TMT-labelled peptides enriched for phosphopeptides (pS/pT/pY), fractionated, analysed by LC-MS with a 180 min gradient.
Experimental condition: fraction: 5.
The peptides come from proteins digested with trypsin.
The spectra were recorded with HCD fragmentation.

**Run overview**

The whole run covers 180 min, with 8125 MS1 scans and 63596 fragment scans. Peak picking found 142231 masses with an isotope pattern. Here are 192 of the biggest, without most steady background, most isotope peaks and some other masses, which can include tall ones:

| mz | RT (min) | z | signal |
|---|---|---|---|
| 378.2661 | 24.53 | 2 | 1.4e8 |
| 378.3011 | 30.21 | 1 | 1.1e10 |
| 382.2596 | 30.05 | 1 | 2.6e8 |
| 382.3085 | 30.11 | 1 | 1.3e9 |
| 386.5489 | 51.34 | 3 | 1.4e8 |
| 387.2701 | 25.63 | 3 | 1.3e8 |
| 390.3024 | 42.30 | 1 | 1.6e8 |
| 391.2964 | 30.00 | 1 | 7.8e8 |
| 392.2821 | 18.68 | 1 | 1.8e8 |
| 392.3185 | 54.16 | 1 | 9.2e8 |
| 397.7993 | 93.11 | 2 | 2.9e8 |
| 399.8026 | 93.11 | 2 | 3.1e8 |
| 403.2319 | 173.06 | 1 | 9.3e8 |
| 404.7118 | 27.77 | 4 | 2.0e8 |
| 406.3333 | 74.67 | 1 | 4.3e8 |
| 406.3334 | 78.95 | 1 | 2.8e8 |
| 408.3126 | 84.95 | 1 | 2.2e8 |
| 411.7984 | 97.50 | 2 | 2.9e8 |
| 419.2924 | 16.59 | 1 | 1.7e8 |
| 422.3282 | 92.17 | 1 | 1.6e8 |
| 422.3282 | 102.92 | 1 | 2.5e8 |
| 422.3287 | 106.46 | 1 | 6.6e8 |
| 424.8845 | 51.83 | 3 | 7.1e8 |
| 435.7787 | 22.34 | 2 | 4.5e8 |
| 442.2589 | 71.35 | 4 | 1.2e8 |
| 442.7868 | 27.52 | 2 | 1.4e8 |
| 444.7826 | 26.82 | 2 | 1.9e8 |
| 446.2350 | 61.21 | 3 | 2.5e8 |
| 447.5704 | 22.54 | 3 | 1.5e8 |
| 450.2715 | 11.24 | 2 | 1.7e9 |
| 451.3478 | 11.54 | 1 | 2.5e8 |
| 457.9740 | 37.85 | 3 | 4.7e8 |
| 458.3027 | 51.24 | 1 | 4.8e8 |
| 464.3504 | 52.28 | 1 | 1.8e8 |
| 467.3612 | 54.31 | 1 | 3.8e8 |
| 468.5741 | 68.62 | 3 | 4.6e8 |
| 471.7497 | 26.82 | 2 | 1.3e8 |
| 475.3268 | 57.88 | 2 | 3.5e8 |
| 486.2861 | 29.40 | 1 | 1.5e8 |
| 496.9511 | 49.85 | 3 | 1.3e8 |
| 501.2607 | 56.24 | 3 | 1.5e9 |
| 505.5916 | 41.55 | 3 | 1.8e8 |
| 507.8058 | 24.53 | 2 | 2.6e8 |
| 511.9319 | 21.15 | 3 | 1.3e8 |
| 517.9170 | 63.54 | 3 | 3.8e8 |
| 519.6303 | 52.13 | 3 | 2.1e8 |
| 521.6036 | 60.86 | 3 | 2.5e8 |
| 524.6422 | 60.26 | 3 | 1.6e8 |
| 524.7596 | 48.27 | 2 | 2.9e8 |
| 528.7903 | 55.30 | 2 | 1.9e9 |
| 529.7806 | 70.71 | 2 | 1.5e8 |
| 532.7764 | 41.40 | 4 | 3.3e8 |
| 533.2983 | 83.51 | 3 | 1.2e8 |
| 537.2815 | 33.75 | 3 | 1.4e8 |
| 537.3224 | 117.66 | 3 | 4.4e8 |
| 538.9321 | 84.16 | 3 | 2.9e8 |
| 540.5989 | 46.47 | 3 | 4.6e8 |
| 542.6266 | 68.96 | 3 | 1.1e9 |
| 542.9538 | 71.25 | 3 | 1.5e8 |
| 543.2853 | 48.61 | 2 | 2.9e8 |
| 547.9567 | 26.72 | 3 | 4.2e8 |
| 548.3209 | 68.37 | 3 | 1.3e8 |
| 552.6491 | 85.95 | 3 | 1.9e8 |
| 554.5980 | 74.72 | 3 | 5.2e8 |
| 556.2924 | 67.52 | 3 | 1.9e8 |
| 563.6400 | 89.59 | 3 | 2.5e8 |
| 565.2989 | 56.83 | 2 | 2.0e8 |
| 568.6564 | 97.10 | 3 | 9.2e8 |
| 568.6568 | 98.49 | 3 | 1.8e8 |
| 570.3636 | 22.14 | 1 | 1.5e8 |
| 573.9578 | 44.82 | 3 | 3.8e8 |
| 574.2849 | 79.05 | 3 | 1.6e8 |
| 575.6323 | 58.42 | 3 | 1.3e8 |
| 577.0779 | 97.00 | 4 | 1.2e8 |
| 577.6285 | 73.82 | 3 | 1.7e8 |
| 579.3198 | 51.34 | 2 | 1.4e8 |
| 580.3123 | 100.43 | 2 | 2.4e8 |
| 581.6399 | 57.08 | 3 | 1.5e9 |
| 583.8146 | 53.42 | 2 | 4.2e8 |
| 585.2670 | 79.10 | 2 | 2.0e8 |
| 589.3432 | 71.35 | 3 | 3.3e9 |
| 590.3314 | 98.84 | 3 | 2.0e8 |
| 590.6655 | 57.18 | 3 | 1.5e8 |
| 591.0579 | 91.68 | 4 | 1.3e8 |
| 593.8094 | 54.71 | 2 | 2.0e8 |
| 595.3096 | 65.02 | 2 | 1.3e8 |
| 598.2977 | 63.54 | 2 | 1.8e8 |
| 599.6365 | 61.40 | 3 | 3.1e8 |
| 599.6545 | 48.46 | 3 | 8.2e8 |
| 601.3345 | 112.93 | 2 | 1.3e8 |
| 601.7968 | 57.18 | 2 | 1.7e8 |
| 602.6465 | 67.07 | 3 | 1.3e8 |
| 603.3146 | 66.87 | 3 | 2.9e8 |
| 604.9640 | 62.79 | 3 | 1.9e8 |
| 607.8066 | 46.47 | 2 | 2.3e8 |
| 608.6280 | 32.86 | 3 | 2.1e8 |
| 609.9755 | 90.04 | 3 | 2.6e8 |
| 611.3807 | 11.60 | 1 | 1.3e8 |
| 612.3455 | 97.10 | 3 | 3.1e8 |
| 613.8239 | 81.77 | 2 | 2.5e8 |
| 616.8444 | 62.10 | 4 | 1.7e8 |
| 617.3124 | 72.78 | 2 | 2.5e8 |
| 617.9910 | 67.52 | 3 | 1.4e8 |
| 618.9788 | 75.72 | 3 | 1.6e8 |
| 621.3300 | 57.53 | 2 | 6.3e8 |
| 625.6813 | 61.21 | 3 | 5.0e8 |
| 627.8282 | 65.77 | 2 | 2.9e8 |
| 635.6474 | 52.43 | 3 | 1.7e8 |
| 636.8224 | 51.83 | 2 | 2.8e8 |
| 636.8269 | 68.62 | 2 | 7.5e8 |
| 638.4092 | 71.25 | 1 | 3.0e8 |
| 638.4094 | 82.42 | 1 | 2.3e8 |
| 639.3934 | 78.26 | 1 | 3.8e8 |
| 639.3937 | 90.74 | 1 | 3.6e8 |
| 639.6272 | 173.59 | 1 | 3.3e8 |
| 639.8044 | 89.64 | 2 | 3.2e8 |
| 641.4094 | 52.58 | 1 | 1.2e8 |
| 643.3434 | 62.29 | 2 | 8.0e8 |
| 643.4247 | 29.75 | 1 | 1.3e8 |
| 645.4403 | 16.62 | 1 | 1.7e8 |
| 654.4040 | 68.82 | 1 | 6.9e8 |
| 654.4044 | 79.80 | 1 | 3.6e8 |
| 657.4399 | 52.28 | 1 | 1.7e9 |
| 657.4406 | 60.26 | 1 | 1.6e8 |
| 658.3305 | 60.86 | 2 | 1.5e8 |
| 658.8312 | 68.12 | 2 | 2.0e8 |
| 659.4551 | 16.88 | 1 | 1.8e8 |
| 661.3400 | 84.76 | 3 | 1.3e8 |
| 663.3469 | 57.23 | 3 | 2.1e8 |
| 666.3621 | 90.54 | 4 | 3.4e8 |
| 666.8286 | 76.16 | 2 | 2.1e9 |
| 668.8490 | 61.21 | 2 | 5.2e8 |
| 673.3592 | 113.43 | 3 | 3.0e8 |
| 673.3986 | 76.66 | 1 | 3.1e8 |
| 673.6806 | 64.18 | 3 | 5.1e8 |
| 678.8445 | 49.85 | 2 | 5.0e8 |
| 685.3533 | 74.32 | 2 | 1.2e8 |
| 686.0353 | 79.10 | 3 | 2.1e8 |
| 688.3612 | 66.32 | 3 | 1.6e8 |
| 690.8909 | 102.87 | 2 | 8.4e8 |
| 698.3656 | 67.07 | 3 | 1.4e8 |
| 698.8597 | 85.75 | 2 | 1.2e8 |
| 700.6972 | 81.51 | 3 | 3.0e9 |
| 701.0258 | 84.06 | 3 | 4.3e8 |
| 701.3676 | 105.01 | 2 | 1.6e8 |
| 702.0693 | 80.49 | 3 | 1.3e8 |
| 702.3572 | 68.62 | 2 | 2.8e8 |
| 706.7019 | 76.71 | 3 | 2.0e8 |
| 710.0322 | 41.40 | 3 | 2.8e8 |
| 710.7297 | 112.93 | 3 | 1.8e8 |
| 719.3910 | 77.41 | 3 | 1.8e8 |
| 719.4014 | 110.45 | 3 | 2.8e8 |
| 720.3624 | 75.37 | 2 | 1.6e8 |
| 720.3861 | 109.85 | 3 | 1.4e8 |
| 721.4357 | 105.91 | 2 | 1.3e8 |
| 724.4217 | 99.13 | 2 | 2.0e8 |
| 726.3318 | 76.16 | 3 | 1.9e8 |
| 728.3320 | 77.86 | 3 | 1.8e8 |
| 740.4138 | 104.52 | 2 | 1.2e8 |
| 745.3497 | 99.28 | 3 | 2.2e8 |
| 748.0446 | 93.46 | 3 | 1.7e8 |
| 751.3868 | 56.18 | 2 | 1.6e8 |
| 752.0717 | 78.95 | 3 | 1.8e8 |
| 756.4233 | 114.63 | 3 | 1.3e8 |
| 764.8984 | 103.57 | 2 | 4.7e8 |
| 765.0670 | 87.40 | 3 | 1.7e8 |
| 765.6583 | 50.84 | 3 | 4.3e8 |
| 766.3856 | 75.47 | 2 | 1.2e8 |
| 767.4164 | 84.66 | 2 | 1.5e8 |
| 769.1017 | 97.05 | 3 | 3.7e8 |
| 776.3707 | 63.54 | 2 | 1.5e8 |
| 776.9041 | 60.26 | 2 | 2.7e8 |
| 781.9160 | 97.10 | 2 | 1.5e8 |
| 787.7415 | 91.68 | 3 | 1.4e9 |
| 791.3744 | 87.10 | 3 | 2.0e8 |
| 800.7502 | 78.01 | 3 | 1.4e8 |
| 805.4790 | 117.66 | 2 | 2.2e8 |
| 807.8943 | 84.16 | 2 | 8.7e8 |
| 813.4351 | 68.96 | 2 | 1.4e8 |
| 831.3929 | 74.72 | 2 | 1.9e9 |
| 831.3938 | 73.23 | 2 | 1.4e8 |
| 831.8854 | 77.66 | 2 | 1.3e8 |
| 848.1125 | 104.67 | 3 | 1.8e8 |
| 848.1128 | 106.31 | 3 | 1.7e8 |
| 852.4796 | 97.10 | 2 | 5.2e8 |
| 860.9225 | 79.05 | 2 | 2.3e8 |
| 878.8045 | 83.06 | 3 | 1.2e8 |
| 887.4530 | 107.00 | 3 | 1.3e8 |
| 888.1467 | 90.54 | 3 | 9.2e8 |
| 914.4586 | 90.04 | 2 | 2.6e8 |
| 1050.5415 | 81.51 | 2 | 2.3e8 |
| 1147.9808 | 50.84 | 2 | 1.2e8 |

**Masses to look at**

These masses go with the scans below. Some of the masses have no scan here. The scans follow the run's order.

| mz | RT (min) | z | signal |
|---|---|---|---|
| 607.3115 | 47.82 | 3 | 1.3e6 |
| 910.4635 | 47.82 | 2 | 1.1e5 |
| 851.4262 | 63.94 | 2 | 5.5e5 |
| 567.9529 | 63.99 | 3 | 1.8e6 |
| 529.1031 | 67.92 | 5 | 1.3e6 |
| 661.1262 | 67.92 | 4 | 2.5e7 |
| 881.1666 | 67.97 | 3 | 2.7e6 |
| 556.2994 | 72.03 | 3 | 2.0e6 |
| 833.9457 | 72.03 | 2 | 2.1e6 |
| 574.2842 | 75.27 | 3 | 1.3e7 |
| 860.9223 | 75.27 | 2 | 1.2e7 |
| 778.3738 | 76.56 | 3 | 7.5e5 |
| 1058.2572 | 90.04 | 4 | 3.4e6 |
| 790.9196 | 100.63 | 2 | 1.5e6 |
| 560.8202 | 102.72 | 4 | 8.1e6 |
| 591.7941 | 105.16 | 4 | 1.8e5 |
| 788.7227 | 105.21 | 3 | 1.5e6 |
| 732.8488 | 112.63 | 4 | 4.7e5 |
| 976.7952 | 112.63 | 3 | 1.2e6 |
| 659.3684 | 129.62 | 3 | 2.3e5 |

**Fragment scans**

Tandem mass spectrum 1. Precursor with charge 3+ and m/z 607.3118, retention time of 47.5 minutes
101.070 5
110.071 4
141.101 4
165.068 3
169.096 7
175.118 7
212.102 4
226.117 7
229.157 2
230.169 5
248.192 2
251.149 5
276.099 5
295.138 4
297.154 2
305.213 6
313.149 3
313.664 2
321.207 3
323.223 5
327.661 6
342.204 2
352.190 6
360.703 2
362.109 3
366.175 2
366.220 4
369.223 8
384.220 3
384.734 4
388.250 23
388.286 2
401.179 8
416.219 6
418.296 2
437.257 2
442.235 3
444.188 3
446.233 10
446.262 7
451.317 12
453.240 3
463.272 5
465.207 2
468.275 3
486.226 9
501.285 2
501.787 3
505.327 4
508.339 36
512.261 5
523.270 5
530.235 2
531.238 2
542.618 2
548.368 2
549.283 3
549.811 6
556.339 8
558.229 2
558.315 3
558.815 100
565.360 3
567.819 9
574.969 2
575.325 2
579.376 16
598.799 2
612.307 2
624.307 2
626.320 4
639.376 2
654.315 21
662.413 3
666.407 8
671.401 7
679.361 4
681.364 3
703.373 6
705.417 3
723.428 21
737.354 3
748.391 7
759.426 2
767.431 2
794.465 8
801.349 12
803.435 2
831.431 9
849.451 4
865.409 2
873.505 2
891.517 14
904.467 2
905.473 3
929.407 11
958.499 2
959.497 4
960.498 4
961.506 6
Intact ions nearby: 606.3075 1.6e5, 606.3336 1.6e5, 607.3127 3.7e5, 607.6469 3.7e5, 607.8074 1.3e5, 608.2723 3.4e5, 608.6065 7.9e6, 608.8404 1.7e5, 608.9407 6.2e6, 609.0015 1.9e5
Peak labels:
| m/z | ion |
|---|---|
| 508.339 | y2 |
| 723.428 | y5 |
| 654.315 | b3 |
| 579.376 | y3 |
| 891.517 | y7 |
| 801.349 | b4 |
| 451.317 | y1 |
| 929.407 | b5 |
| 831.431 | b5-H3PO4 |
| 486.226 | b1 |
| 556.339 | b3-H3PO4 |
| 666.407 | y4 |
| 794.465 | y6 |
| 446.262 | y7(2+) |
| 226.117 | internal PAG |
| 703.373 | b4-H3PO4 |
| 305.213 | intact tag |
| 101.070 | immonium Q |
| 626.320 | a3 |
| 313.149 | internal PAGS |
| 705.417 | y5-H2O |
| 444.188 | internal PAM[Oxidation]Q |
| 737.354 | b4-CH4SO |
| 865.409 | b5-CH4SO |
| 873.505 | y7-H2O |
| 501.285 | y8-H2O(2+) |
| 437.257 | y7-H2O(2+) |
| 297.154 | internal QPA |
Best match: [TMTpro]-T[Phospho]PAM[Oxidation]QPAGSAGK[TMTpro] (0.99)

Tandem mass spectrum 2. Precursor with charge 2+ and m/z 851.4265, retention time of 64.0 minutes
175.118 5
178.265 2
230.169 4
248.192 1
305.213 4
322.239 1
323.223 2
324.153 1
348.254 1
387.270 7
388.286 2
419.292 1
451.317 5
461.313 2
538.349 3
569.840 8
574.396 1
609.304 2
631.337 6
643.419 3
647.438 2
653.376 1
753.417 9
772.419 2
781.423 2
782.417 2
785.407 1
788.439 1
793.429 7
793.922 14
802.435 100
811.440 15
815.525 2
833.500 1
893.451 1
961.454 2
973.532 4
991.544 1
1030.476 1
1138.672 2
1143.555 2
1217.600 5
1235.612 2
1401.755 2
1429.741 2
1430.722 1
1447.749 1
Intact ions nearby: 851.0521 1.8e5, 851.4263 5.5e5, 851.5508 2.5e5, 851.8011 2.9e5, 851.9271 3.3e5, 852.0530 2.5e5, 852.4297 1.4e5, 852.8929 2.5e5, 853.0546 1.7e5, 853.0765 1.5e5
Peak labels:
| m/z | ion |
|---|---|
| 802.435 | precursor-H3PO4(2+) |
| 387.270 | y3 |
| 631.337 | y5 |
| 175.118 | y1 |
| 1217.600 | b8-H3PO4 |
| 305.213 | intact tag |
| 973.532 | b6-H3PO4 |
| 643.419 | b3-H3PO4 |
| 1143.555 | y10-H3PO4 |
| 609.304 | b8-H3PO4(2+) |
| 461.313 | b1 |
| 1429.741 | b10-H3PO4 |
| 961.454 | y8 |
| 574.396 | b2 |
| 1030.476 | y9-H3PO4 |
Best match: [TMTpro]-RLS[Phospho]QSDEDVIR (0.95)

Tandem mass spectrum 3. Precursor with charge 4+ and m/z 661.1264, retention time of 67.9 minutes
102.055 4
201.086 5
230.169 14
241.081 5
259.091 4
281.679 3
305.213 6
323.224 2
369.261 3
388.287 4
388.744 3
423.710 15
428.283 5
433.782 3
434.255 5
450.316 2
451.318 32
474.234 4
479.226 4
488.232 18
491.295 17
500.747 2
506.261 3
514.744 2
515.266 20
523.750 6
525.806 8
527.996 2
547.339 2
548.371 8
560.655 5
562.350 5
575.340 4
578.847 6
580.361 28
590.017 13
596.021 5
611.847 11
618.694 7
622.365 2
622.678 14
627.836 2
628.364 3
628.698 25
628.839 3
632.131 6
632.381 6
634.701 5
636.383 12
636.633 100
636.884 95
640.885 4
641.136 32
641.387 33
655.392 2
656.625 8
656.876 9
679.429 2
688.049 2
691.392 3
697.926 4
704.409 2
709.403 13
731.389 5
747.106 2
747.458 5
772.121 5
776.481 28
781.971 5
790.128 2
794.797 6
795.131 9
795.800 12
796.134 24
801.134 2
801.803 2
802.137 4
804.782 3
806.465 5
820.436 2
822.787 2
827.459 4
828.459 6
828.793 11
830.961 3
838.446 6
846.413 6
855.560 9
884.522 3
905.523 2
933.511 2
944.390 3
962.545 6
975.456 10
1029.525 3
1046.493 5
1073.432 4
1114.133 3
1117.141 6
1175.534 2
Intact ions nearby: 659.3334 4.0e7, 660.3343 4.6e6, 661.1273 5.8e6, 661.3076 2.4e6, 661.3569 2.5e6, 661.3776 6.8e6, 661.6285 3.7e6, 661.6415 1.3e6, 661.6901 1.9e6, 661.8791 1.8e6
Peak labels:
| m/z | ion |
|---|---|
| 636.633 | precursor-H3PO4(4+) |
| 636.884 | precursor-H3PO4(4+) isotope |
| 451.318 | y1 |
| 776.481 | y4 |
| 580.361 | y2 |
| 491.295 | b3(2+) |
| 622.678 | b8(3+) |
| 656.876 | precursor-NH3(4+) |
| 656.625 | precursor-H2O(4+) |
| 525.806 | b4-H3PO4(2+) |
| 305.213 | intact tag |
| 962.545 | y6 |
| 781.971 | y9-H3PO4(2+) |
| 747.458 | y8(2+) |
| 560.655 | b6(3+) |
| 562.350 | y2-H2O |
| 102.055 | immonium E |
| 697.926 | y7(2+) |
| 575.340 | b5-H3PO4(2+) |
| 433.782 | b2(2+) |
| 388.744 | y4(2+) |
| 369.261 | b1(2+) |
| 830.961 | y9(2+) |
| 884.522 | b8-H3PO4(2+) |
| 281.679 | y2-H2O(2+) |
| 679.429 | y3 |
| 688.049 | b10(3+) |
| 905.523 | y5 |
| 933.511 | b8(2+) |
Best match: [TMTpro]-K[TMTpro]EDS[Phospho]VK[TMTpro]GEPVEK[TMTpro] (0.99)

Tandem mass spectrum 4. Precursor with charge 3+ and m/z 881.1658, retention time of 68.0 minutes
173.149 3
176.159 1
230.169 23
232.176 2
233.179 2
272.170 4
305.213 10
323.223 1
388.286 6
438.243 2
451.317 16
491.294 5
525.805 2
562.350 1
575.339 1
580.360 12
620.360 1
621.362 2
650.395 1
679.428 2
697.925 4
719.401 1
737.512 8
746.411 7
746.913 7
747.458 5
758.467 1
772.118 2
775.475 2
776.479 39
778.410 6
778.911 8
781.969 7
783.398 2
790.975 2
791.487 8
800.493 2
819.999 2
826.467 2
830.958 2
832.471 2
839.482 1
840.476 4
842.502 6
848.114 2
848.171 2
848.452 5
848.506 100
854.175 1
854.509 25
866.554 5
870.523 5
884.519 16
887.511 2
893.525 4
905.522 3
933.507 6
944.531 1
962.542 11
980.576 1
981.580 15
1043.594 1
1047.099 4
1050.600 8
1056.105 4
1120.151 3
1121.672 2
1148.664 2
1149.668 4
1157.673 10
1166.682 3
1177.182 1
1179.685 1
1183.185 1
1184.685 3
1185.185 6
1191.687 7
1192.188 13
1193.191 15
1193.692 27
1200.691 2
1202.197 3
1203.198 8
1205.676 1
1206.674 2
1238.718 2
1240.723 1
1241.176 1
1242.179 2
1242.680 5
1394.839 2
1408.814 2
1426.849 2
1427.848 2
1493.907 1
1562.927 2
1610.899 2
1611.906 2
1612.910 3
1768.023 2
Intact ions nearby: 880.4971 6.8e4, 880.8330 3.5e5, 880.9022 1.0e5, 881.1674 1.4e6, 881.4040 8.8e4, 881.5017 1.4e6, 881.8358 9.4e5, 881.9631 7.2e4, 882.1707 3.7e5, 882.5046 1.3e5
The same neutral mass as scan 3, at another charge and at about the same time. Shared peaks include scan 3's y2, y3, y4, y5, y6, y7(2+), y8(2+) and y9(2+).
Peak labels:
| m/z | ion |
|---|---|
| 848.506 | precursor-H3PO4(3+) |
| 776.479 | y4 |
| 451.317 | y1 |
| 884.519 | b8-H3PO4(2+) |
| 981.580 | b3 |
| 580.360 | y2 |
| 962.542 | y6 |
| 305.213 | intact tag |
| 1050.600 | b4-H3PO4 |
| 791.487 | b6-H3PO4(2+) |
| 737.512 | b1 |
| 781.969 | y9-H3PO4(2+) |
| 933.507 | b8(2+) |
| 747.458 | y8(2+) |
| 491.294 | b3(2+) |
| 866.554 | b2 |
| 1149.668 | b5-H3PO4 |
| 1047.099 | b11-H3PO4(2+) |
| 840.476 | b6(2+) |
| 697.925 | y7(2+) |
| 905.522 | y5 |
| 1562.927 | y9-H3PO4 |
| 819.999 | b7-H3PO4(2+) |
| 1394.839 | y7 |
| 525.805 | b4-H3PO4(2+) |
| 887.511 | y5-H2O |
| 1768.023 | b8-H3PO4 |
| 830.958 | y9(2+) |
| 679.428 | y3 |
| 575.339 | b5-H3PO4(2+) |
| 758.467 | y4-H2O |
| 562.350 | y2-H2O |
| 944.531 | y6-H2O |
| 839.482 | y10-H3PO4(2+) |
| 1493.907 | y8 |
Best match: [TMTpro]-K[TMTpro]EDS[Phospho]VK[TMTpro]GEPVEK[TMTpro] (0.99)

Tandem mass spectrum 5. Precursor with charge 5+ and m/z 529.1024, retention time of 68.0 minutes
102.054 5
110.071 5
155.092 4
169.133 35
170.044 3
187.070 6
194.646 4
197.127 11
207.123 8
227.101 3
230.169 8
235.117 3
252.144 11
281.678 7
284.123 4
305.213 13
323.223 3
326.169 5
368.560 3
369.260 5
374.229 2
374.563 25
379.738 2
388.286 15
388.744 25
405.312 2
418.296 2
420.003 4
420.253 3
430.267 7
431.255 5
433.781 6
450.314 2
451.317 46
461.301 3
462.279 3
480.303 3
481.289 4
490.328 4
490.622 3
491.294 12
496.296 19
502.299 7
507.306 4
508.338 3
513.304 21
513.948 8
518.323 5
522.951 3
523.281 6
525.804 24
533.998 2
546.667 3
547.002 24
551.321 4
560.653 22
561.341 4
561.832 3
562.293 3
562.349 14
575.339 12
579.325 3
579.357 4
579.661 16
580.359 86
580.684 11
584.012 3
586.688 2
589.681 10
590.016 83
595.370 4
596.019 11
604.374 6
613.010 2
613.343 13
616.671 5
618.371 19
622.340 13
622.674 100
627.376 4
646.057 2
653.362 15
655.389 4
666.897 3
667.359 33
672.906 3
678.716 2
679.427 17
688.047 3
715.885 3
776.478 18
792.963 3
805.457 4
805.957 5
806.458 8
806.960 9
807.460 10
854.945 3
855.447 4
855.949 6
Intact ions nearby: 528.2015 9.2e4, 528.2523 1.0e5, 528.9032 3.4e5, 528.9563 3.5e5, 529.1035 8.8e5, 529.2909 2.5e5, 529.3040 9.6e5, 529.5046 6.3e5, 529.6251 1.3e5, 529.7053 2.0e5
The same neutral mass as scan 4, in a different charge state and at about the same time. The peaks in common include that scan's b3(2+), y1, y2, y3 and y4.
Peak labels:
| m/z | ion |
|---|---|
| 622.674 | b8(3+) |
| 580.359 | y2 |
| 451.317 | y1 |
| 388.744 | y4(2+) |
| 525.804 | b4-H3PO4(2+) |
| 560.653 | b6(3+) |
| 776.478 | y4 |
| 679.427 | y3 |
| 579.661 | b7(3+) |
| 562.349 | y2-H2O |
| 305.213 | intact tag |
| 491.294 | b3(2+) |
| 575.339 | b5-H3PO4(2+) |
| 281.678 | y2-H2O(2+) |
| 433.781 | b2(2+) |
| 326.169 | internal EPV |
| 102.054 | immonium E |
| 369.260 | b1(2+) |
| 284.123 | internal GEP |
| 688.047 | b10(3+) |
| 379.738 | y4-H2O(2+) |
Best match: [TMTpro]-K[TMTpro]EDS[Phospho]VK[TMTpro]GEPVEK[TMTpro] (0.98)

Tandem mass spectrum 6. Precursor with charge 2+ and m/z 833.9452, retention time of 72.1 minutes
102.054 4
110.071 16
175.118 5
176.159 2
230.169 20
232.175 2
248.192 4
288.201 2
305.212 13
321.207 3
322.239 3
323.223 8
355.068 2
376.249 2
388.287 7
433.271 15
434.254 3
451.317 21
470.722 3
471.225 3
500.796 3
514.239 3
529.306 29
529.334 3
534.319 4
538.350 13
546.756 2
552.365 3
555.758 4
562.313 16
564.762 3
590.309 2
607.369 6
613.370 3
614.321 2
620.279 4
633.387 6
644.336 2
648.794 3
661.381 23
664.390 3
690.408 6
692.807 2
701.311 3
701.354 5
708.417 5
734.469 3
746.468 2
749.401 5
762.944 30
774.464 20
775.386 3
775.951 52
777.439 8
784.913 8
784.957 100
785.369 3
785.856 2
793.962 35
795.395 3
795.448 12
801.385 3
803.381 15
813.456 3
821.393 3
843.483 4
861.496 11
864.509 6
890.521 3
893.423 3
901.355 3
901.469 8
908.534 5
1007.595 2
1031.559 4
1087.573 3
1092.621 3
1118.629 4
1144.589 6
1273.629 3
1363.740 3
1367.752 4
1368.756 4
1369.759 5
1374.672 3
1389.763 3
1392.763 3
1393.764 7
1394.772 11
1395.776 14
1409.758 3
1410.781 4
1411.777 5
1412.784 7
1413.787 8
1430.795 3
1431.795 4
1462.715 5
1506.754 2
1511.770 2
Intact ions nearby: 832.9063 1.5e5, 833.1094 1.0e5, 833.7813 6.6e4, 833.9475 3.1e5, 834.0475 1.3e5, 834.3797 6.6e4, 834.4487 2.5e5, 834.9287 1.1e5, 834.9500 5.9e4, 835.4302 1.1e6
Peak labels:
| m/z | ion |
|---|---|
| 784.957 | precursor-H3PO4(2+) |
| 661.381 | b3 |
| 451.317 | y1 |
| 774.464 | b4 |
| 562.313 | b2 |
| 433.271 | b1 |
| 305.212 | intact tag |
| 538.350 | y2 |
| 795.448 | y5-H3PO4 |
| 861.496 | b5 |
| 633.387 | a3 |
| 607.369 | y3-H3PO4 |
| 708.417 | y4-H3PO4 |
| 908.534 | y6-H3PO4 |
| 102.054 | immonium E |
| 534.319 | a2 |
| 843.483 | b5-H2O |
| 1031.559 | b7-H3PO4 |
| 1087.573 | y7-H2O |
| 893.423 | y5 |
| 1007.595 | y7-H3PO4 |
| 746.468 | a4 |
Best match: [TMTpro]-QEVISTS[Phospho]SK[TMTpro] (0.90); [TMTpro]-QEVIST[Phospho]SSK[TMTpro] (0.10)
Same sequence; the site is what is uncertain.

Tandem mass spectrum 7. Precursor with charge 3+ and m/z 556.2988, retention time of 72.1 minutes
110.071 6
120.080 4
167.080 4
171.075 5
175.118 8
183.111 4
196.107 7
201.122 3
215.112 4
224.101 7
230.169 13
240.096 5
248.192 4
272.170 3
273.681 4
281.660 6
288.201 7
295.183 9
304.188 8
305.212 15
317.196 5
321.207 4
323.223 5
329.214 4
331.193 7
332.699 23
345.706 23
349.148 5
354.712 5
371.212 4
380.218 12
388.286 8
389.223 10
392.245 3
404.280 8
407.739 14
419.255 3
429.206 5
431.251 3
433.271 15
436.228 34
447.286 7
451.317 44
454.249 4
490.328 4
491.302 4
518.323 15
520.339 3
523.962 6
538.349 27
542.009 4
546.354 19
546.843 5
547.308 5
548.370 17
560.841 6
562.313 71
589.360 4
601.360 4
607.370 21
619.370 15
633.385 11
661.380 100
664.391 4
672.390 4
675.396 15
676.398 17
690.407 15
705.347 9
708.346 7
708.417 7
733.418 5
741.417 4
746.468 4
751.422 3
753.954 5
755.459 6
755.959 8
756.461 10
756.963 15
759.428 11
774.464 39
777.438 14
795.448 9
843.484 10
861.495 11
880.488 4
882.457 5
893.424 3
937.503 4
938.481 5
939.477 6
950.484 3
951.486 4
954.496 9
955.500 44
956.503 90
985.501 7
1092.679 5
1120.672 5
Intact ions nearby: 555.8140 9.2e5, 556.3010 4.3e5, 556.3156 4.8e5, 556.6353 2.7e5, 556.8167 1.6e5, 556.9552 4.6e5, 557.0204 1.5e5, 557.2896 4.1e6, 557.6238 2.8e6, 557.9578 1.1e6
The same neutral mass as scan 6, at another charge and at about the same time. Recurring here: that scan's b1, b2, b3, b4, b5, y1, y2 and y5.
Peak labels:
| m/z | ion |
|---|---|
| 661.380 | b3 |
| 562.313 | b2 |
| 451.317 | y1 |
| 774.464 | b4 |
| 538.349 | y2 |
| 607.370 | y3-H3PO4 |
| 305.212 | intact tag |
| 433.271 | b1 |
| 861.495 | b5 |
| 633.385 | a3 |
| 756.461 | b4-H2O |
| 843.484 | b5-H2O |
| 795.448 | y5-H3PO4 |
| 705.347 | y3 |
| 304.188 | y3-H3PO4(2+) |
| 708.417 | y4-H3PO4 |
| 354.712 | y4-H3PO4(2+) |
| 746.468 | a4 |
| 520.339 | y2-H2O |
| 893.424 | y5 |
Best match: [TMTpro]-QEVISTS[Phospho]SK[TMTpro] (0.98)

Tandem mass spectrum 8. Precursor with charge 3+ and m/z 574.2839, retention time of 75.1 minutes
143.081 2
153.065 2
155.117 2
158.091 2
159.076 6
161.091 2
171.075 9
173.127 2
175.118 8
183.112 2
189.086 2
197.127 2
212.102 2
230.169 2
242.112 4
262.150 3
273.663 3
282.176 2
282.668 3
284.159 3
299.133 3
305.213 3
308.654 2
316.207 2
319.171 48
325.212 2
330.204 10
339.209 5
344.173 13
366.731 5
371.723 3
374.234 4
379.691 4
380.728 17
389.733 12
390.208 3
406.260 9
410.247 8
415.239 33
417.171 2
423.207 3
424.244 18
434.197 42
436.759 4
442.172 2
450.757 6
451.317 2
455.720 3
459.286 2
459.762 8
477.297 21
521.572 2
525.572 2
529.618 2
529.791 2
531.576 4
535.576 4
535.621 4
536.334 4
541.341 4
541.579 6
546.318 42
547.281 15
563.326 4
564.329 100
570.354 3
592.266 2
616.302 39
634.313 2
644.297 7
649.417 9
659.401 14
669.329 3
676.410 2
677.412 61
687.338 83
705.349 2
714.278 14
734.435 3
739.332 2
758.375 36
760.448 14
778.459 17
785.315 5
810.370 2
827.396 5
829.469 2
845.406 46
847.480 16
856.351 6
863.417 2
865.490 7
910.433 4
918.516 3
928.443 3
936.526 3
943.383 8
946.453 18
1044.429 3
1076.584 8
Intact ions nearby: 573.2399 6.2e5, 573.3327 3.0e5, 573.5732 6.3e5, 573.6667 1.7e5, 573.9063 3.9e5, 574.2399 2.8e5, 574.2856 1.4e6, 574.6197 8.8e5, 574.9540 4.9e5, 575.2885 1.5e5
Peak labels:
| m/z | ion |
|---|---|
| 564.329 | b3 |
| 687.338 | y7-H3PO4 |
| 677.412 | b4 |
| 319.171 | y3 |
| 845.406 | y9-H3PO4 |
| 434.197 | y4 |
| 546.318 | b3-H2O |
| 616.302 | y6-H3PO4 |
| 758.375 | y8-H3PO4 |
| 477.297 | b2 |
| 946.453 | y10-H3PO4 |
| 778.459 | b5 |
| 847.480 | b6-H2O |
| 547.281 | y5 |
| 659.401 | b4-H2O |
| 714.278 | y6 |
| 760.448 | b5-H2O |
| 344.173 | y7-H3PO4(2+) |
| 649.417 | a4 |
| 171.075 | internal TS-H2O |
| 406.260 | b1 |
| 943.383 | y9 |
| 175.118 | y1 |
| 1076.584 | b9-H3PO4 |
| 865.490 | b6 |
| 159.076 | internal AS |
| 856.351 | y8 |
| 785.315 | y7 |
| 536.334 | a3 |
| 379.691 | y8-H3PO4(2+) |
| 305.213 | intact tag |
| 936.526 | b7 |
| 423.207 | y9-H3PO4(2+) |
| 262.150 | y2 |
| 918.516 | b7-H2O |
| 1044.429 | y10 |
| 189.086 | internal TS |
| 161.091 | internal TS-CO |
| 459.286 | b2-H2O |
| 143.081 | internal AA |
| 417.171 | y4-NH3 |
| 308.654 | y6-H3PO4(2+) |
| 158.091 | y1-NH3 |
Best match: [TMTpro]-TASLTSAAS[Phospho]IDGSR (0.99)

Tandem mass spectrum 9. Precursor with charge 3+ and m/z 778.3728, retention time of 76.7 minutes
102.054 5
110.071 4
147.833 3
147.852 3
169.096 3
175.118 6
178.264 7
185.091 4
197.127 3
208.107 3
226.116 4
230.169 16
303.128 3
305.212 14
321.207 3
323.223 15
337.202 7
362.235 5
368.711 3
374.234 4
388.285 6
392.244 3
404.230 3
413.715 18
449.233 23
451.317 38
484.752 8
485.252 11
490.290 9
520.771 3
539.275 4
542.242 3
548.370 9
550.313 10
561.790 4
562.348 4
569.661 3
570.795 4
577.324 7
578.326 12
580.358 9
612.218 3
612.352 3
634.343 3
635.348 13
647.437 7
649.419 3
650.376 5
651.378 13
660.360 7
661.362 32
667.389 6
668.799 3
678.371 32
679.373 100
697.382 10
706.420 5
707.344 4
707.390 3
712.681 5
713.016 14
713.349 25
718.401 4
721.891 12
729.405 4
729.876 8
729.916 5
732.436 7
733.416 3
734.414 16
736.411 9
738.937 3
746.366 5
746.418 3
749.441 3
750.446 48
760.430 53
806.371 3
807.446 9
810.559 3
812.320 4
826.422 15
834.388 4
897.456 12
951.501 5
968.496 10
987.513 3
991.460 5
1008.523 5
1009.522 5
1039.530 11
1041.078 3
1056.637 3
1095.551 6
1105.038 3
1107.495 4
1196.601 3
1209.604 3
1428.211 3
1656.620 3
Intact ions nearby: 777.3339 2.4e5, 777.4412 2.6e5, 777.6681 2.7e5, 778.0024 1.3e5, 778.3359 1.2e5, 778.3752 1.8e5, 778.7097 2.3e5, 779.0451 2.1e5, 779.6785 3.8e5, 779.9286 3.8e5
Peak labels:
| m/z | ion |
|---|---|
| 679.373 | b4-H2O |
| 451.317 | y1 |
| 826.422 | b5 |
| 305.212 | intact tag |
| 897.456 | b6 |
| 1039.530 | b8 |
| 550.313 | b3 |
| 697.382 | b4 |
| 968.496 | b7 |
| 580.358 | y2 |
| 807.446 | y5-H3PO4 |
| 736.411 | y4-H3PO4 |
| 1095.551 | y9-H3PO4 |
| 667.389 | y3 |
| 102.054 | immonium E |
| 362.235 | b1 |
| 951.501 | y7-H3PO4 |
| 1009.522 | y8-H3PO4 isotope |
| 1008.523 | y8-H3PO4 |
| 834.388 | y4 |
| 562.348 | y2-H2O |
| 1196.601 | y10-H3PO4 |
| 1209.604 | b10-H2O |
| 368.711 | y4-H3PO4(2+) |
| 303.128 | internal TSGG |
| 404.230 | y5-H3PO4(2+) |
Best match: [TMTpro]-GTSFEAAATSGGSAS[Phospho]SEK[TMTpro] (0.95)

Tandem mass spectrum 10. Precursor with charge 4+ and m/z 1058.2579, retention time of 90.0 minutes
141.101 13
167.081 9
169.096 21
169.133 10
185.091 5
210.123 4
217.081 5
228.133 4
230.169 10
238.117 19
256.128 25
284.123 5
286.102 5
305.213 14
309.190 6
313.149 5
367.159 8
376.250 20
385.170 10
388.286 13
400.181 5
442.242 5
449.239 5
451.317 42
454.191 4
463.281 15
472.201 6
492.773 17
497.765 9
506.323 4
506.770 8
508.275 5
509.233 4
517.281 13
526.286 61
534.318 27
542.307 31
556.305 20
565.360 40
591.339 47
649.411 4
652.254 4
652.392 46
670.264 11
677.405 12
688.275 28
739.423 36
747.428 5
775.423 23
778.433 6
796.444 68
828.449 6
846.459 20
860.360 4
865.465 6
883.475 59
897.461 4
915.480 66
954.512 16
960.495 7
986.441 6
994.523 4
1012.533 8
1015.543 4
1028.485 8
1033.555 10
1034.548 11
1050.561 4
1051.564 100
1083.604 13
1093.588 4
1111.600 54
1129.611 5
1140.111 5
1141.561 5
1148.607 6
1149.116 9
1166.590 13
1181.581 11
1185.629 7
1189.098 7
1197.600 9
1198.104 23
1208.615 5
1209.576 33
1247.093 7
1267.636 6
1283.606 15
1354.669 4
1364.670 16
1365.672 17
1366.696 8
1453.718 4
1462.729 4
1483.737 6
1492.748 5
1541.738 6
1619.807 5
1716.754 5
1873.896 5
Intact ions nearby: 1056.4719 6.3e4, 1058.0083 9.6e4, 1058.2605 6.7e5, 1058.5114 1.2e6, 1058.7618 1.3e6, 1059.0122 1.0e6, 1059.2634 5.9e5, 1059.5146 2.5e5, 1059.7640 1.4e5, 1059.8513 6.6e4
Peak labels:
| m/z | ion |
|---|---|
| 1051.564 | y8 |
| 796.444 | y5 |
| 915.480 | b8-H3PO4 |
| 526.286 | y8(2+) |
| 883.475 | y6 |
| 1111.600 | b10-H3PO4 |
| 591.339 | b4 |
| 652.392 | y3 |
| 451.317 | y1 |
| 565.360 | y2 |
| 739.423 | y4 |
| 1209.576 | b10 |
| 534.318 | b3 |
| 256.128 | internal PSA |
| 775.423 | b6 |
| 1198.104 | b23-H3PO4(2+) isotope |
| 169.096 | internal AP |
| 846.459 | b7 |
| 376.250 | b1 |
| 238.117 | internal PSA-H2O |
| 954.512 | y7 |
| 463.281 | b2 |
| 305.213 | intact tag |
| 141.101 | internal AP-CO |
| 1166.590 | y9 |
| 517.281 | y8-H2O(2+) |
| 1181.581 | a10 |
| 1033.555 | y8-H2O |
| 385.170 | internal PASE |
| 1197.600 | b23-H3PO4(2+) |
| 167.081 | internal PS-H2O |
| 1012.533 | b9-H3PO4 |
| 865.465 | y6-H2O |
| 778.433 | y5-H2O |
| 828.449 | b7-H2O |
| 1267.636 | y10 |
| 472.201 | internal PASES |
| 185.091 | internal PS |
| 313.149 | internal SAGP |
| 747.428 | a6 |
| 442.242 | y6(2+) |
| 217.081 | internal SE |
| 284.123 | internal DPA |
| 400.181 | internal PASGS |
| 506.323 | a3 |
| 1354.669 | y11 |
Best match: [TMTpro]-ASAGPSAS[Phospho]PVPSAPSS[Phospho]PRPAAALPASESTDPASGSSNK[TMTpro] (0.55); [TMTpro]-ASAGPSAS[Phospho]PVPSAPS[Phospho]SPRPAAALPASESTDPASGSSNK[TMTpro] (0.15); [TMTpro]-ASAGPSAS[Phospho]PVPS[Phospho]APSSPRPAAALPASESTDPASGSSNK[TMTpro] (0.15); [TMTpro]-ASAGPSAS[Phospho]PVPSAPSSPRPAAALPAS[Phospho]ESTDPASGSSNK[TMTpro] (0.10)
Same sequence; the site is what is uncertain.

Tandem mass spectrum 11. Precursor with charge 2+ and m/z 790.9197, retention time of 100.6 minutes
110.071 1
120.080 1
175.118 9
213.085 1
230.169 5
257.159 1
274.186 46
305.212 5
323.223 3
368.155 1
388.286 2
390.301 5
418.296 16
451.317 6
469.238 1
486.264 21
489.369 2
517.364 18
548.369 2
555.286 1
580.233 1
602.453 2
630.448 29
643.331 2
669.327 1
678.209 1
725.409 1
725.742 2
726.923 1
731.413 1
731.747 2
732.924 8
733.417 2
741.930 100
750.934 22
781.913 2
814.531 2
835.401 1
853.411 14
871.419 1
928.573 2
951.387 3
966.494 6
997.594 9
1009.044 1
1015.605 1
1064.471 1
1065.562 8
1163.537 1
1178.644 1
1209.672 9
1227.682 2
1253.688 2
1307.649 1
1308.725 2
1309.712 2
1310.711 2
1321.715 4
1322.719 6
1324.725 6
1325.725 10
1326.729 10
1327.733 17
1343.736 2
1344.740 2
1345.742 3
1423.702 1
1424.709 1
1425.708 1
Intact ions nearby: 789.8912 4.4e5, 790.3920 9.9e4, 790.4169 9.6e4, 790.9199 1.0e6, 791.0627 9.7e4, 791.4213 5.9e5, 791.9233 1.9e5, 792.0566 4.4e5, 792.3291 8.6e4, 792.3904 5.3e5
Peak labels: none
Best match: no confident match

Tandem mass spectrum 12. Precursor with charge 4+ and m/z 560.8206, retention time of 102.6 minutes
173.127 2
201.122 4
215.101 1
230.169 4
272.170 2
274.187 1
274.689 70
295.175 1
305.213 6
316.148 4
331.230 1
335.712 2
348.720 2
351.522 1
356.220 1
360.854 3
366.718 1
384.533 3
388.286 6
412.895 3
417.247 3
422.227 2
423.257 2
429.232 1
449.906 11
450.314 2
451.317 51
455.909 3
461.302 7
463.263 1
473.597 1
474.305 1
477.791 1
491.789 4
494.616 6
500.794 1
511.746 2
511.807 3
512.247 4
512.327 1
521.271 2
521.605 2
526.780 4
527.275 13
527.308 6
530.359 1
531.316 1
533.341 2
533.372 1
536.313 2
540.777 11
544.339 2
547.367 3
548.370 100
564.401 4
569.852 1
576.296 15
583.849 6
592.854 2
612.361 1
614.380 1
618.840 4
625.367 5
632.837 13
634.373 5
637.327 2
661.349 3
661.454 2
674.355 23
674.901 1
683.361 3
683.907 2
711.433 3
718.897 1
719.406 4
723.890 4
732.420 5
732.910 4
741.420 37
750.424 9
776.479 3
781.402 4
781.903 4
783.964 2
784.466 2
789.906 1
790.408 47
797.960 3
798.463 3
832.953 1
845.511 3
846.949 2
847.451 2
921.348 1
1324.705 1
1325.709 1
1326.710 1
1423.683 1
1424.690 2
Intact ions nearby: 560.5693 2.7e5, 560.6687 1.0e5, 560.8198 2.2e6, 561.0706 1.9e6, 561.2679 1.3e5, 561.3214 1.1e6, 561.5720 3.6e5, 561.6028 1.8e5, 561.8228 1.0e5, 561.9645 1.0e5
Peak labels:
| m/z | ion |
|---|---|
| 548.370 | y2 |
| 274.689 | y2(2+) |
| 451.317 | y1 |
| 790.408 | b11(2+) |
| 741.420 | b11-H3PO4(2+) |
| 674.355 | b9-H2O(2+) |
| 576.296 | b7(2+) |
| 527.275 | b11(3+) |
| 632.837 | b8(2+) |
| 540.777 | b6(2+) |
| 305.213 | intact tag |
| 583.849 | b8-H3PO4(2+) |
| 527.308 | b7-H3PO4(2+) |
| 634.373 | b9-H3PO4(2+) |
| 781.903 | b11-H2O(2+) isotope |
| 781.402 | b11-H2O(2+) |
| 723.890 | b10-H2O(2+) |
| 491.789 | b6-H3PO4(2+) |
| 201.122 | internal TV |
| 316.148 | internal TVD |
| 455.909 | b9(3+) |
| 798.463 | b12-H3PO4(2+) isotope |
| 683.361 | b9(2+) |
| 384.533 | b7(3+) |
| 360.854 | b6(3+) |
| 797.960 | b12-H3PO4(2+) |
| 845.511 | b5-H3PO4 |
| 776.479 | y4 |
| 847.451 | b12(2+) isotope |
| 423.257 | b5-H3PO4(2+) |
| 683.907 | b10-H3PO4(2+) |
| 661.454 | y3 |
| 846.949 | b12(2+) |
| 422.227 | b8(3+) |
| 173.127 | internal TV-CO |
| 331.230 | y3(2+) |
| 366.718 | b4-H3PO4(2+) |
| 530.359 | y2-H2O |
| 215.101 | internal VD |
| 429.232 | internal LTVD |
Best match: [TMTpro]-TRTS[Phospho]LHALTVDLPK[TMTpro] (0.70); [TMTpro]-TRT[Phospho]SLHALTVDLPK[TMTpro] (0.15); [TMTpro]-T[Phospho]RTSLHALTVDLPK[TMTpro] (0.10)
Same sequence; the site is what is uncertain.

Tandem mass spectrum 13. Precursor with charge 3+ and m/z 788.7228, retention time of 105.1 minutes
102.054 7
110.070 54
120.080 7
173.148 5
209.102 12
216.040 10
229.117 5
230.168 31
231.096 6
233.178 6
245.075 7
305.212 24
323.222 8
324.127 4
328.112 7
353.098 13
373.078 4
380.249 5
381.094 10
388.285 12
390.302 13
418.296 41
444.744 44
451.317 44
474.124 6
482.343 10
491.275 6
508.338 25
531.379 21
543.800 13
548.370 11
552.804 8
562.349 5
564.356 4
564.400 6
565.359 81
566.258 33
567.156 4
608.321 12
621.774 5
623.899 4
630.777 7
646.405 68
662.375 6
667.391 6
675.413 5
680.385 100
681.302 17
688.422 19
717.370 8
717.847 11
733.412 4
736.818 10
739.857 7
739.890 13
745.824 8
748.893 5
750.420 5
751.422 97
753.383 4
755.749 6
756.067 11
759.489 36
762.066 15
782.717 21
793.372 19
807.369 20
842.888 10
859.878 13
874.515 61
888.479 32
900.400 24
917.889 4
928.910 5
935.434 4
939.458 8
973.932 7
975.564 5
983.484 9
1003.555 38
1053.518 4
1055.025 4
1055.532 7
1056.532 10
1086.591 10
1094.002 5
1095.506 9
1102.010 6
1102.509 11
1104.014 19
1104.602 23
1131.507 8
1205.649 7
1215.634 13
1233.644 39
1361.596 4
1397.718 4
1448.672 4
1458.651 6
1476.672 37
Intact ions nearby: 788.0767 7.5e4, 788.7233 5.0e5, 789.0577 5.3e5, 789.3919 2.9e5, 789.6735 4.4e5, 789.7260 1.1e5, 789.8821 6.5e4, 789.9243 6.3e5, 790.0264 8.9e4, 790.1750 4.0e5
Peak labels:
| m/z | ion |
|---|---|
| 680.385 | y4 |
| 751.422 | y5 |
| 565.359 | y3 |
| 646.405 | b3 |
| 874.515 | b5 |
| 110.070 | immonium H |
| 444.744 | y6(2+) |
| 451.317 | y1 |
| 418.296 | b1 |
| 1233.644 | b8 |
| 1003.555 | b6 |
| 1476.672 | b9 |
| 759.489 | b4 |
| 566.258 | y7(2+) |
| 888.479 | y6 |
| 508.338 | y2 |
| 900.400 | b12(2+) |
| 305.212 | intact tag |
| 1104.602 | b7 |
| 782.717 | precursor-H2O(3+) |
| 531.379 | b2 |
| 807.369 | b10(2+) |
| 681.302 | y9(2+) |
| 1215.634 | b8-H2O |
| 859.878 | y12(2+) |
| 390.302 | a1 |
| 353.098 | internal Y[Phospho]H-CO |
| 209.102 | internal HA |
| 756.067 | precursor-H3PO4(3+) |
| 216.040 | immonium Y(ph) |
| 736.818 | y10-H2O(2+) |
| 1086.591 | b7-H2O |
| 842.888 | b11(2+) |
| 381.094 | internal Y[Phospho]H |
| 745.824 | y10(2+) |
| 1131.507 | y7 |
| 630.777 | y8(2+) |
| 102.054 | immonium E |
| 973.932 | y14(2+) |
| 245.075 | internal DE |
| 1205.649 | a8 |
| 474.124 | internal TEY[Phospho] |
| 662.375 | y4-H2O |
| 1458.651 | b9-H2O |
| 231.096 | internal ET |
| 928.910 | b13(2+) |
| 621.774 | y8-H2O(2+) |
| 229.117 | internal LD |
| 975.564 | a6 |
| 567.156 | internal Y[Phospho]HAD |
| 324.127 | internal HAD |
| 373.078 | internal EY[Phospho] |
| 1361.596 | y9 |
| 1448.672 | a9 |
| 733.412 | y5-H2O |
Best match: [TMTpro]-LLDIDETEY[Phospho]HADGGK[TMTpro] (0.99)

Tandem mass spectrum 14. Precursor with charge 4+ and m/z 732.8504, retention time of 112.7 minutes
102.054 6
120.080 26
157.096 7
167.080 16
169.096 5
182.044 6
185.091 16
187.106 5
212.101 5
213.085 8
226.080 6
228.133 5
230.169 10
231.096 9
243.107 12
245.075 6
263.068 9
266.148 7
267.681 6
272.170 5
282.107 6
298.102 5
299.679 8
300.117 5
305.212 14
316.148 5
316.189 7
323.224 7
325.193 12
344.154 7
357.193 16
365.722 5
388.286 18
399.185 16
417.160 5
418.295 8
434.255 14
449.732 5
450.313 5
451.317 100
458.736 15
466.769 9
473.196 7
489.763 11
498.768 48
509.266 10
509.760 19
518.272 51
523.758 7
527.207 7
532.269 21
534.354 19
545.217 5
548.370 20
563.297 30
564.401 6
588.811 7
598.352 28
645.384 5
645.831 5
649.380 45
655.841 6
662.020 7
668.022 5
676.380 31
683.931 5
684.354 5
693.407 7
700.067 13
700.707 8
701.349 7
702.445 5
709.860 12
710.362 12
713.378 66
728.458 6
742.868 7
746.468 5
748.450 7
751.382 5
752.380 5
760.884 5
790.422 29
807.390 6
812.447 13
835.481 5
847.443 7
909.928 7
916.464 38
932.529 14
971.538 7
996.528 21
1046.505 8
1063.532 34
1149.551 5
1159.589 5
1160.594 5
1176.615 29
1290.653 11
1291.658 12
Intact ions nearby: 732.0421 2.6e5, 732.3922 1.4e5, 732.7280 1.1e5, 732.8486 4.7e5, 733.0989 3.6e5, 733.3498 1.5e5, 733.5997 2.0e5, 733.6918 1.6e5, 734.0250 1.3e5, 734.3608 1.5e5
Peak labels:
| m/z | ion |
|---|---|
| 451.317 | y1 |
| 713.378 | y3 |
| 498.768 | y6(2+) |
| 649.380 | y3-CH4SO |
| 916.464 | b6-H3PO4 |
| 1063.532 | b7-H3PO4 |
| 676.380 | b3 |
| 563.297 | b2 |
| 790.422 | b4 |
| 1176.615 | b8-H3PO4 |
| 598.352 | y2 |
| 120.080 | immonium F |
| 996.528 | y6 |
| 534.354 | y2-CH4SO |
| 399.185 | internal DPSV |
| 167.080 | internal PS-H2O |
| 357.193 | y3(2+) |
| 185.091 | internal PS |
| 932.529 | y6-CH4SO |
| 434.255 | b1 |
| 305.212 | intact tag |
| 812.447 | y4 |
| 1291.658 | b9-H3PO4 isotope |
| 243.107 | internal NQ |
| 325.193 | y3-CH4SO(2+) |
| 1290.653 | b9-H3PO4 |
| 489.763 | y6-H2O(2+) |
| 263.068 | internal DM[Oxidation] |
| 231.096 | internal TE |
| 466.769 | y6-CH4SO(2+) |
| 213.085 | internal DP |
| 299.679 | y2(2+) |
| 157.096 | internal PS-CO |
| 344.154 | internal NQT |
| 473.196 | internal NQTE |
| 847.443 | b5 |
| 748.450 | y4-CH4SO |
| 267.681 | y2-CH4SO(2+) |
| 282.107 | internal DPS-H2O |
| 102.054 | immonium E |
| 169.096 | internal SV-H2O |
| 417.160 | internal TEAD |
| 835.481 | y5-CH4SO |
| 300.117 | internal DPS |
| 228.133 | internal LN |
| 187.106 | internal SV |
Best match: [TMTpro]-EELNGS[Phospho]FLNQTEADPSVDM[Oxidation]K[TMTpro] (0.99)

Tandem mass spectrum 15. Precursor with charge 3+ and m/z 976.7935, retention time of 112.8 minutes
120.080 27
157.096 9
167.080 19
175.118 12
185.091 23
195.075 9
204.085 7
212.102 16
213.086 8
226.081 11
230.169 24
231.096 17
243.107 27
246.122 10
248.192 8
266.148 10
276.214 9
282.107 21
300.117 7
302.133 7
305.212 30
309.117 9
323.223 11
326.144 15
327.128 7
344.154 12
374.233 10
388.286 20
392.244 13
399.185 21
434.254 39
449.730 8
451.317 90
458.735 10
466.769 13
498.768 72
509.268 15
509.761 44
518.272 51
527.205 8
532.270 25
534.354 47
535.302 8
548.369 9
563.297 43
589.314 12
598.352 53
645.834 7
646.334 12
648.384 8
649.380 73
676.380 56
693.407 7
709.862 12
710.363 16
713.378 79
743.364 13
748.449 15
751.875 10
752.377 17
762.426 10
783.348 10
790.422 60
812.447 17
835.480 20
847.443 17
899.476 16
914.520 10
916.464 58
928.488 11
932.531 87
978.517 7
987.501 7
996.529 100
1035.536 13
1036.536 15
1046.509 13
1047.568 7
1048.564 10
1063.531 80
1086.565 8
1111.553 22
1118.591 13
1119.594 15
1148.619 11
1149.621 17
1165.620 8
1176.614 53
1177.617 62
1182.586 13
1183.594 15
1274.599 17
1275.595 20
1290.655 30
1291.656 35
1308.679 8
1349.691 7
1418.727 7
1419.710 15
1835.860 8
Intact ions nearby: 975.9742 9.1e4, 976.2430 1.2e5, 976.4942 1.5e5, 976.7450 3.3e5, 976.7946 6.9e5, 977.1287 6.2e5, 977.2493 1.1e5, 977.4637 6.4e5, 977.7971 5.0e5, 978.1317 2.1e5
The same neutral mass as scan 14, at another charge and at about the same time. Shared peaks include scan 14's b4, b5, y1, y2, y3, y4, y6 and y6(2+).
Peak labels:
| m/z | ion |
|---|---|
| 996.529 | y6 |
| 451.317 | y1 |
| 932.531 | y6-CH4SO |
| 1063.531 | b7-H3PO4 |
| 713.378 | y3 |
| 649.380 | y3-CH4SO |
| 498.768 | y6(2+) |
| 1177.617 | b8-H3PO4 isotope |
| 790.422 | b4 |
| 916.464 | b6-H3PO4 |
| 676.380 | b3 |
| 1176.614 | b8-H3PO4 |
| 598.352 | y2 |
| 534.354 | y2-CH4SO |
| 563.297 | b2 |
| 434.254 | b1 |
| 1291.656 | b9-H3PO4 isotope |
| 1290.655 | b9-H3PO4 |
| 305.212 | intact tag |
| 120.080 | immonium F |
| 243.107 | internal NQ |
| 185.091 | internal PS |
| 1111.553 | y7 |
| 282.107 | internal DPS-H2O |
| 399.185 | internal DPSV |
| 835.480 | y5-CH4SO |
| 1275.595 | b8 isotope |
| 167.080 | internal PS-H2O |
| 847.443 | b5 |
| 1274.599 | b8 |
| 812.447 | y4 |
| 231.096 | internal TE |
| 899.476 | y5 |
| 1183.594 | y8 isotope |
| 326.144 | internal NQT-H2O |
| 748.449 | y4-CH4SO |
| 1119.594 | y8-CH4SO isotope |
| 1118.591 | y8-CH4SO |
| 466.769 | y6-CH4SO(2+) |
| 1182.586 | y8 |
| 344.154 | internal NQT |
| 762.426 | a4 |
| 157.096 | internal PS-CO |
| 648.384 | a3 |
| 213.086 | internal DP |
| 535.302 | a2 |
| 300.117 | internal DPS |
| 302.133 | internal TEA |
| 978.517 | y6-H2O |
| 1418.727 | b10-H3PO4 |
Best match: [TMTpro]-EELNGS[Phospho]FLNQTEADPSVDM[Oxidation]K[TMTpro] (0.99)

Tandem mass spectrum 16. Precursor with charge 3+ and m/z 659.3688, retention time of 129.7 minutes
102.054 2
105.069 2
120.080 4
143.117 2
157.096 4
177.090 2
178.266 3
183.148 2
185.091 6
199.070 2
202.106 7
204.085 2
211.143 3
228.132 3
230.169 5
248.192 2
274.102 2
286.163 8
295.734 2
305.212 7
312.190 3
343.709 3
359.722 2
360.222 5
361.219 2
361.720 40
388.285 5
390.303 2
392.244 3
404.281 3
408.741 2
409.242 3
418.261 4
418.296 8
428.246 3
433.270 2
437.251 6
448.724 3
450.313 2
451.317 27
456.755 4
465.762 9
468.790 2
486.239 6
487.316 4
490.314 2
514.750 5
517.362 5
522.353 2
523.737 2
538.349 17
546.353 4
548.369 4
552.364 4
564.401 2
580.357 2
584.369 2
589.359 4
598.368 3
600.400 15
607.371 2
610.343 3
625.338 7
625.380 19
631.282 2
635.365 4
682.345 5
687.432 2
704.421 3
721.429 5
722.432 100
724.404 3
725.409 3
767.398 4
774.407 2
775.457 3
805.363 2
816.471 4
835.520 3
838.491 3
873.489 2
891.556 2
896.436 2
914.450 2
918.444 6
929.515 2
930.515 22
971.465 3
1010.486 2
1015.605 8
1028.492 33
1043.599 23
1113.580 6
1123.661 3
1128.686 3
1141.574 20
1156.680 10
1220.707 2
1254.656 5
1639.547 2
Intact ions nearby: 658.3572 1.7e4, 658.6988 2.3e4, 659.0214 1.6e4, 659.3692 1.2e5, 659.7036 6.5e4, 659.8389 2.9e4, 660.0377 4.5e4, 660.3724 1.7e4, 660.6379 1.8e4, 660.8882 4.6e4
Peak labels:
| m/z | ion |
|---|---|
| 722.432 | y4 |
| 361.720 | y4(2+) |
| 1028.492 | b7 |
| 451.317 | y1 |
| 1043.599 | b8-H3PO4 |
| 930.515 | b7-H3PO4 |
| 1141.574 | b8 |
| 625.380 | y3 |
| 538.349 | y2 |
| 600.400 | b3-H3PO4 |
| 1156.680 | b9-H3PO4 |
| 418.296 | b1 |
| 305.212 | intact tag |
| 1113.580 | a8 |
| 185.091 | internal PS |
| 1254.656 | b9 |
| 157.096 | internal PS-CO |
| 816.471 | b5-H3PO4 |
| 767.398 | b4-H2O |
| 487.316 | b2-H3PO4 |
| 418.261 | y5(2+) |
| 704.421 | y4-H2O |
| 211.143 | internal IP |
| 835.520 | y5 |
| 228.132 | internal GGL |
| 971.465 | b6 |
| 607.371 | y3-H2O |
| 914.450 | b5 |
| 102.054 | immonium E |
| 390.303 | a1 |
| 687.432 | b4-H3PO4 |
| 183.148 | internal IP-CO |
| 873.489 | b6-H3PO4 |
| 274.102 | internal SEG |
| 1010.486 | b7-H2O |
| 896.436 | b5-H2O |
Best match: [TMTpro]-LS[Phospho]LSEGGLIPSSK[TMTpro] (0.95)

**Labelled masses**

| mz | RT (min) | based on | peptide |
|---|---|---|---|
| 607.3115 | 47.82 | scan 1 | [TMTpro]-T[Phospho]PAM[Oxidation]QPAGSAGK[TMTpro] |
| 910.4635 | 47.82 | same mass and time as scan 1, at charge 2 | [TMTpro]-T[Phospho]PAM[Oxidation]QPAGSAGK[TMTpro] |
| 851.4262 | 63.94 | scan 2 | [TMTpro]-RLS[Phospho]QSDEDVIR |
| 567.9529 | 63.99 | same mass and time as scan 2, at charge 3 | [TMTpro]-RLS[Phospho]QSDEDVIR |
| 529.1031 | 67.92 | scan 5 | [TMTpro]-K[TMTpro]EDS[Phospho]VK[TMTpro]GEPVEK[TMTpro] |
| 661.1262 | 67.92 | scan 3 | [TMTpro]-K[TMTpro]EDS[Phospho]VK[TMTpro]GEPVEK[TMTpro] |
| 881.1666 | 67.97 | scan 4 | [TMTpro]-K[TMTpro]EDS[Phospho]VK[TMTpro]GEPVEK[TMTpro] |
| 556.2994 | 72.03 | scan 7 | [TMTpro]-QEVISTS[Phospho]SK[TMTpro] |
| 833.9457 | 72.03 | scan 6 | [TMTpro]-QEVISTS[Phospho]SK[TMTpro] (site uncertain) |
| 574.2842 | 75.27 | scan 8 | [TMTpro]-TASLTSAAS[Phospho]IDGSR |
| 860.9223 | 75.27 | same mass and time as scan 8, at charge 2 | [TMTpro]-TASLTSAAS[Phospho]IDGSR |
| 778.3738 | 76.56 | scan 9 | [TMTpro]-GTSFEAAATSGGSAS[Phospho]SEK[TMTpro] |
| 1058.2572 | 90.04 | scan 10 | [TMTpro]-ASAGPSAS[Phospho]PVPSAPSS[Phospho]PRPAAALPASESTDPASGSSNK[TMTpro] (site uncertain) |
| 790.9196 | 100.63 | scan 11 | unassigned |
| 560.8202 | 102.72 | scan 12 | [TMTpro]-TRTS[Phospho]LHALTVDLPK[TMTpro] (site uncertain) |
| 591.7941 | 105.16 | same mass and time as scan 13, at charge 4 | [TMTpro]-LLDIDETEY[Phospho]HADGGK[TMTpro] |
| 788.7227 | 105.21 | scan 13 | [TMTpro]-LLDIDETEY[Phospho]HADGGK[TMTpro] |
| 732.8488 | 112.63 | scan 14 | [TMTpro]-EELNGS[Phospho]FLNQTEADPSVDM[Oxidation]K[TMTpro] |
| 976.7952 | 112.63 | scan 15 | [TMTpro]-EELNGS[Phospho]FLNQTEADPSVDM[Oxidation]K[TMTpro] |
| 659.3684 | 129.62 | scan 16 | [TMTpro]-LS[Phospho]LSEGGLIPSSK[TMTpro] |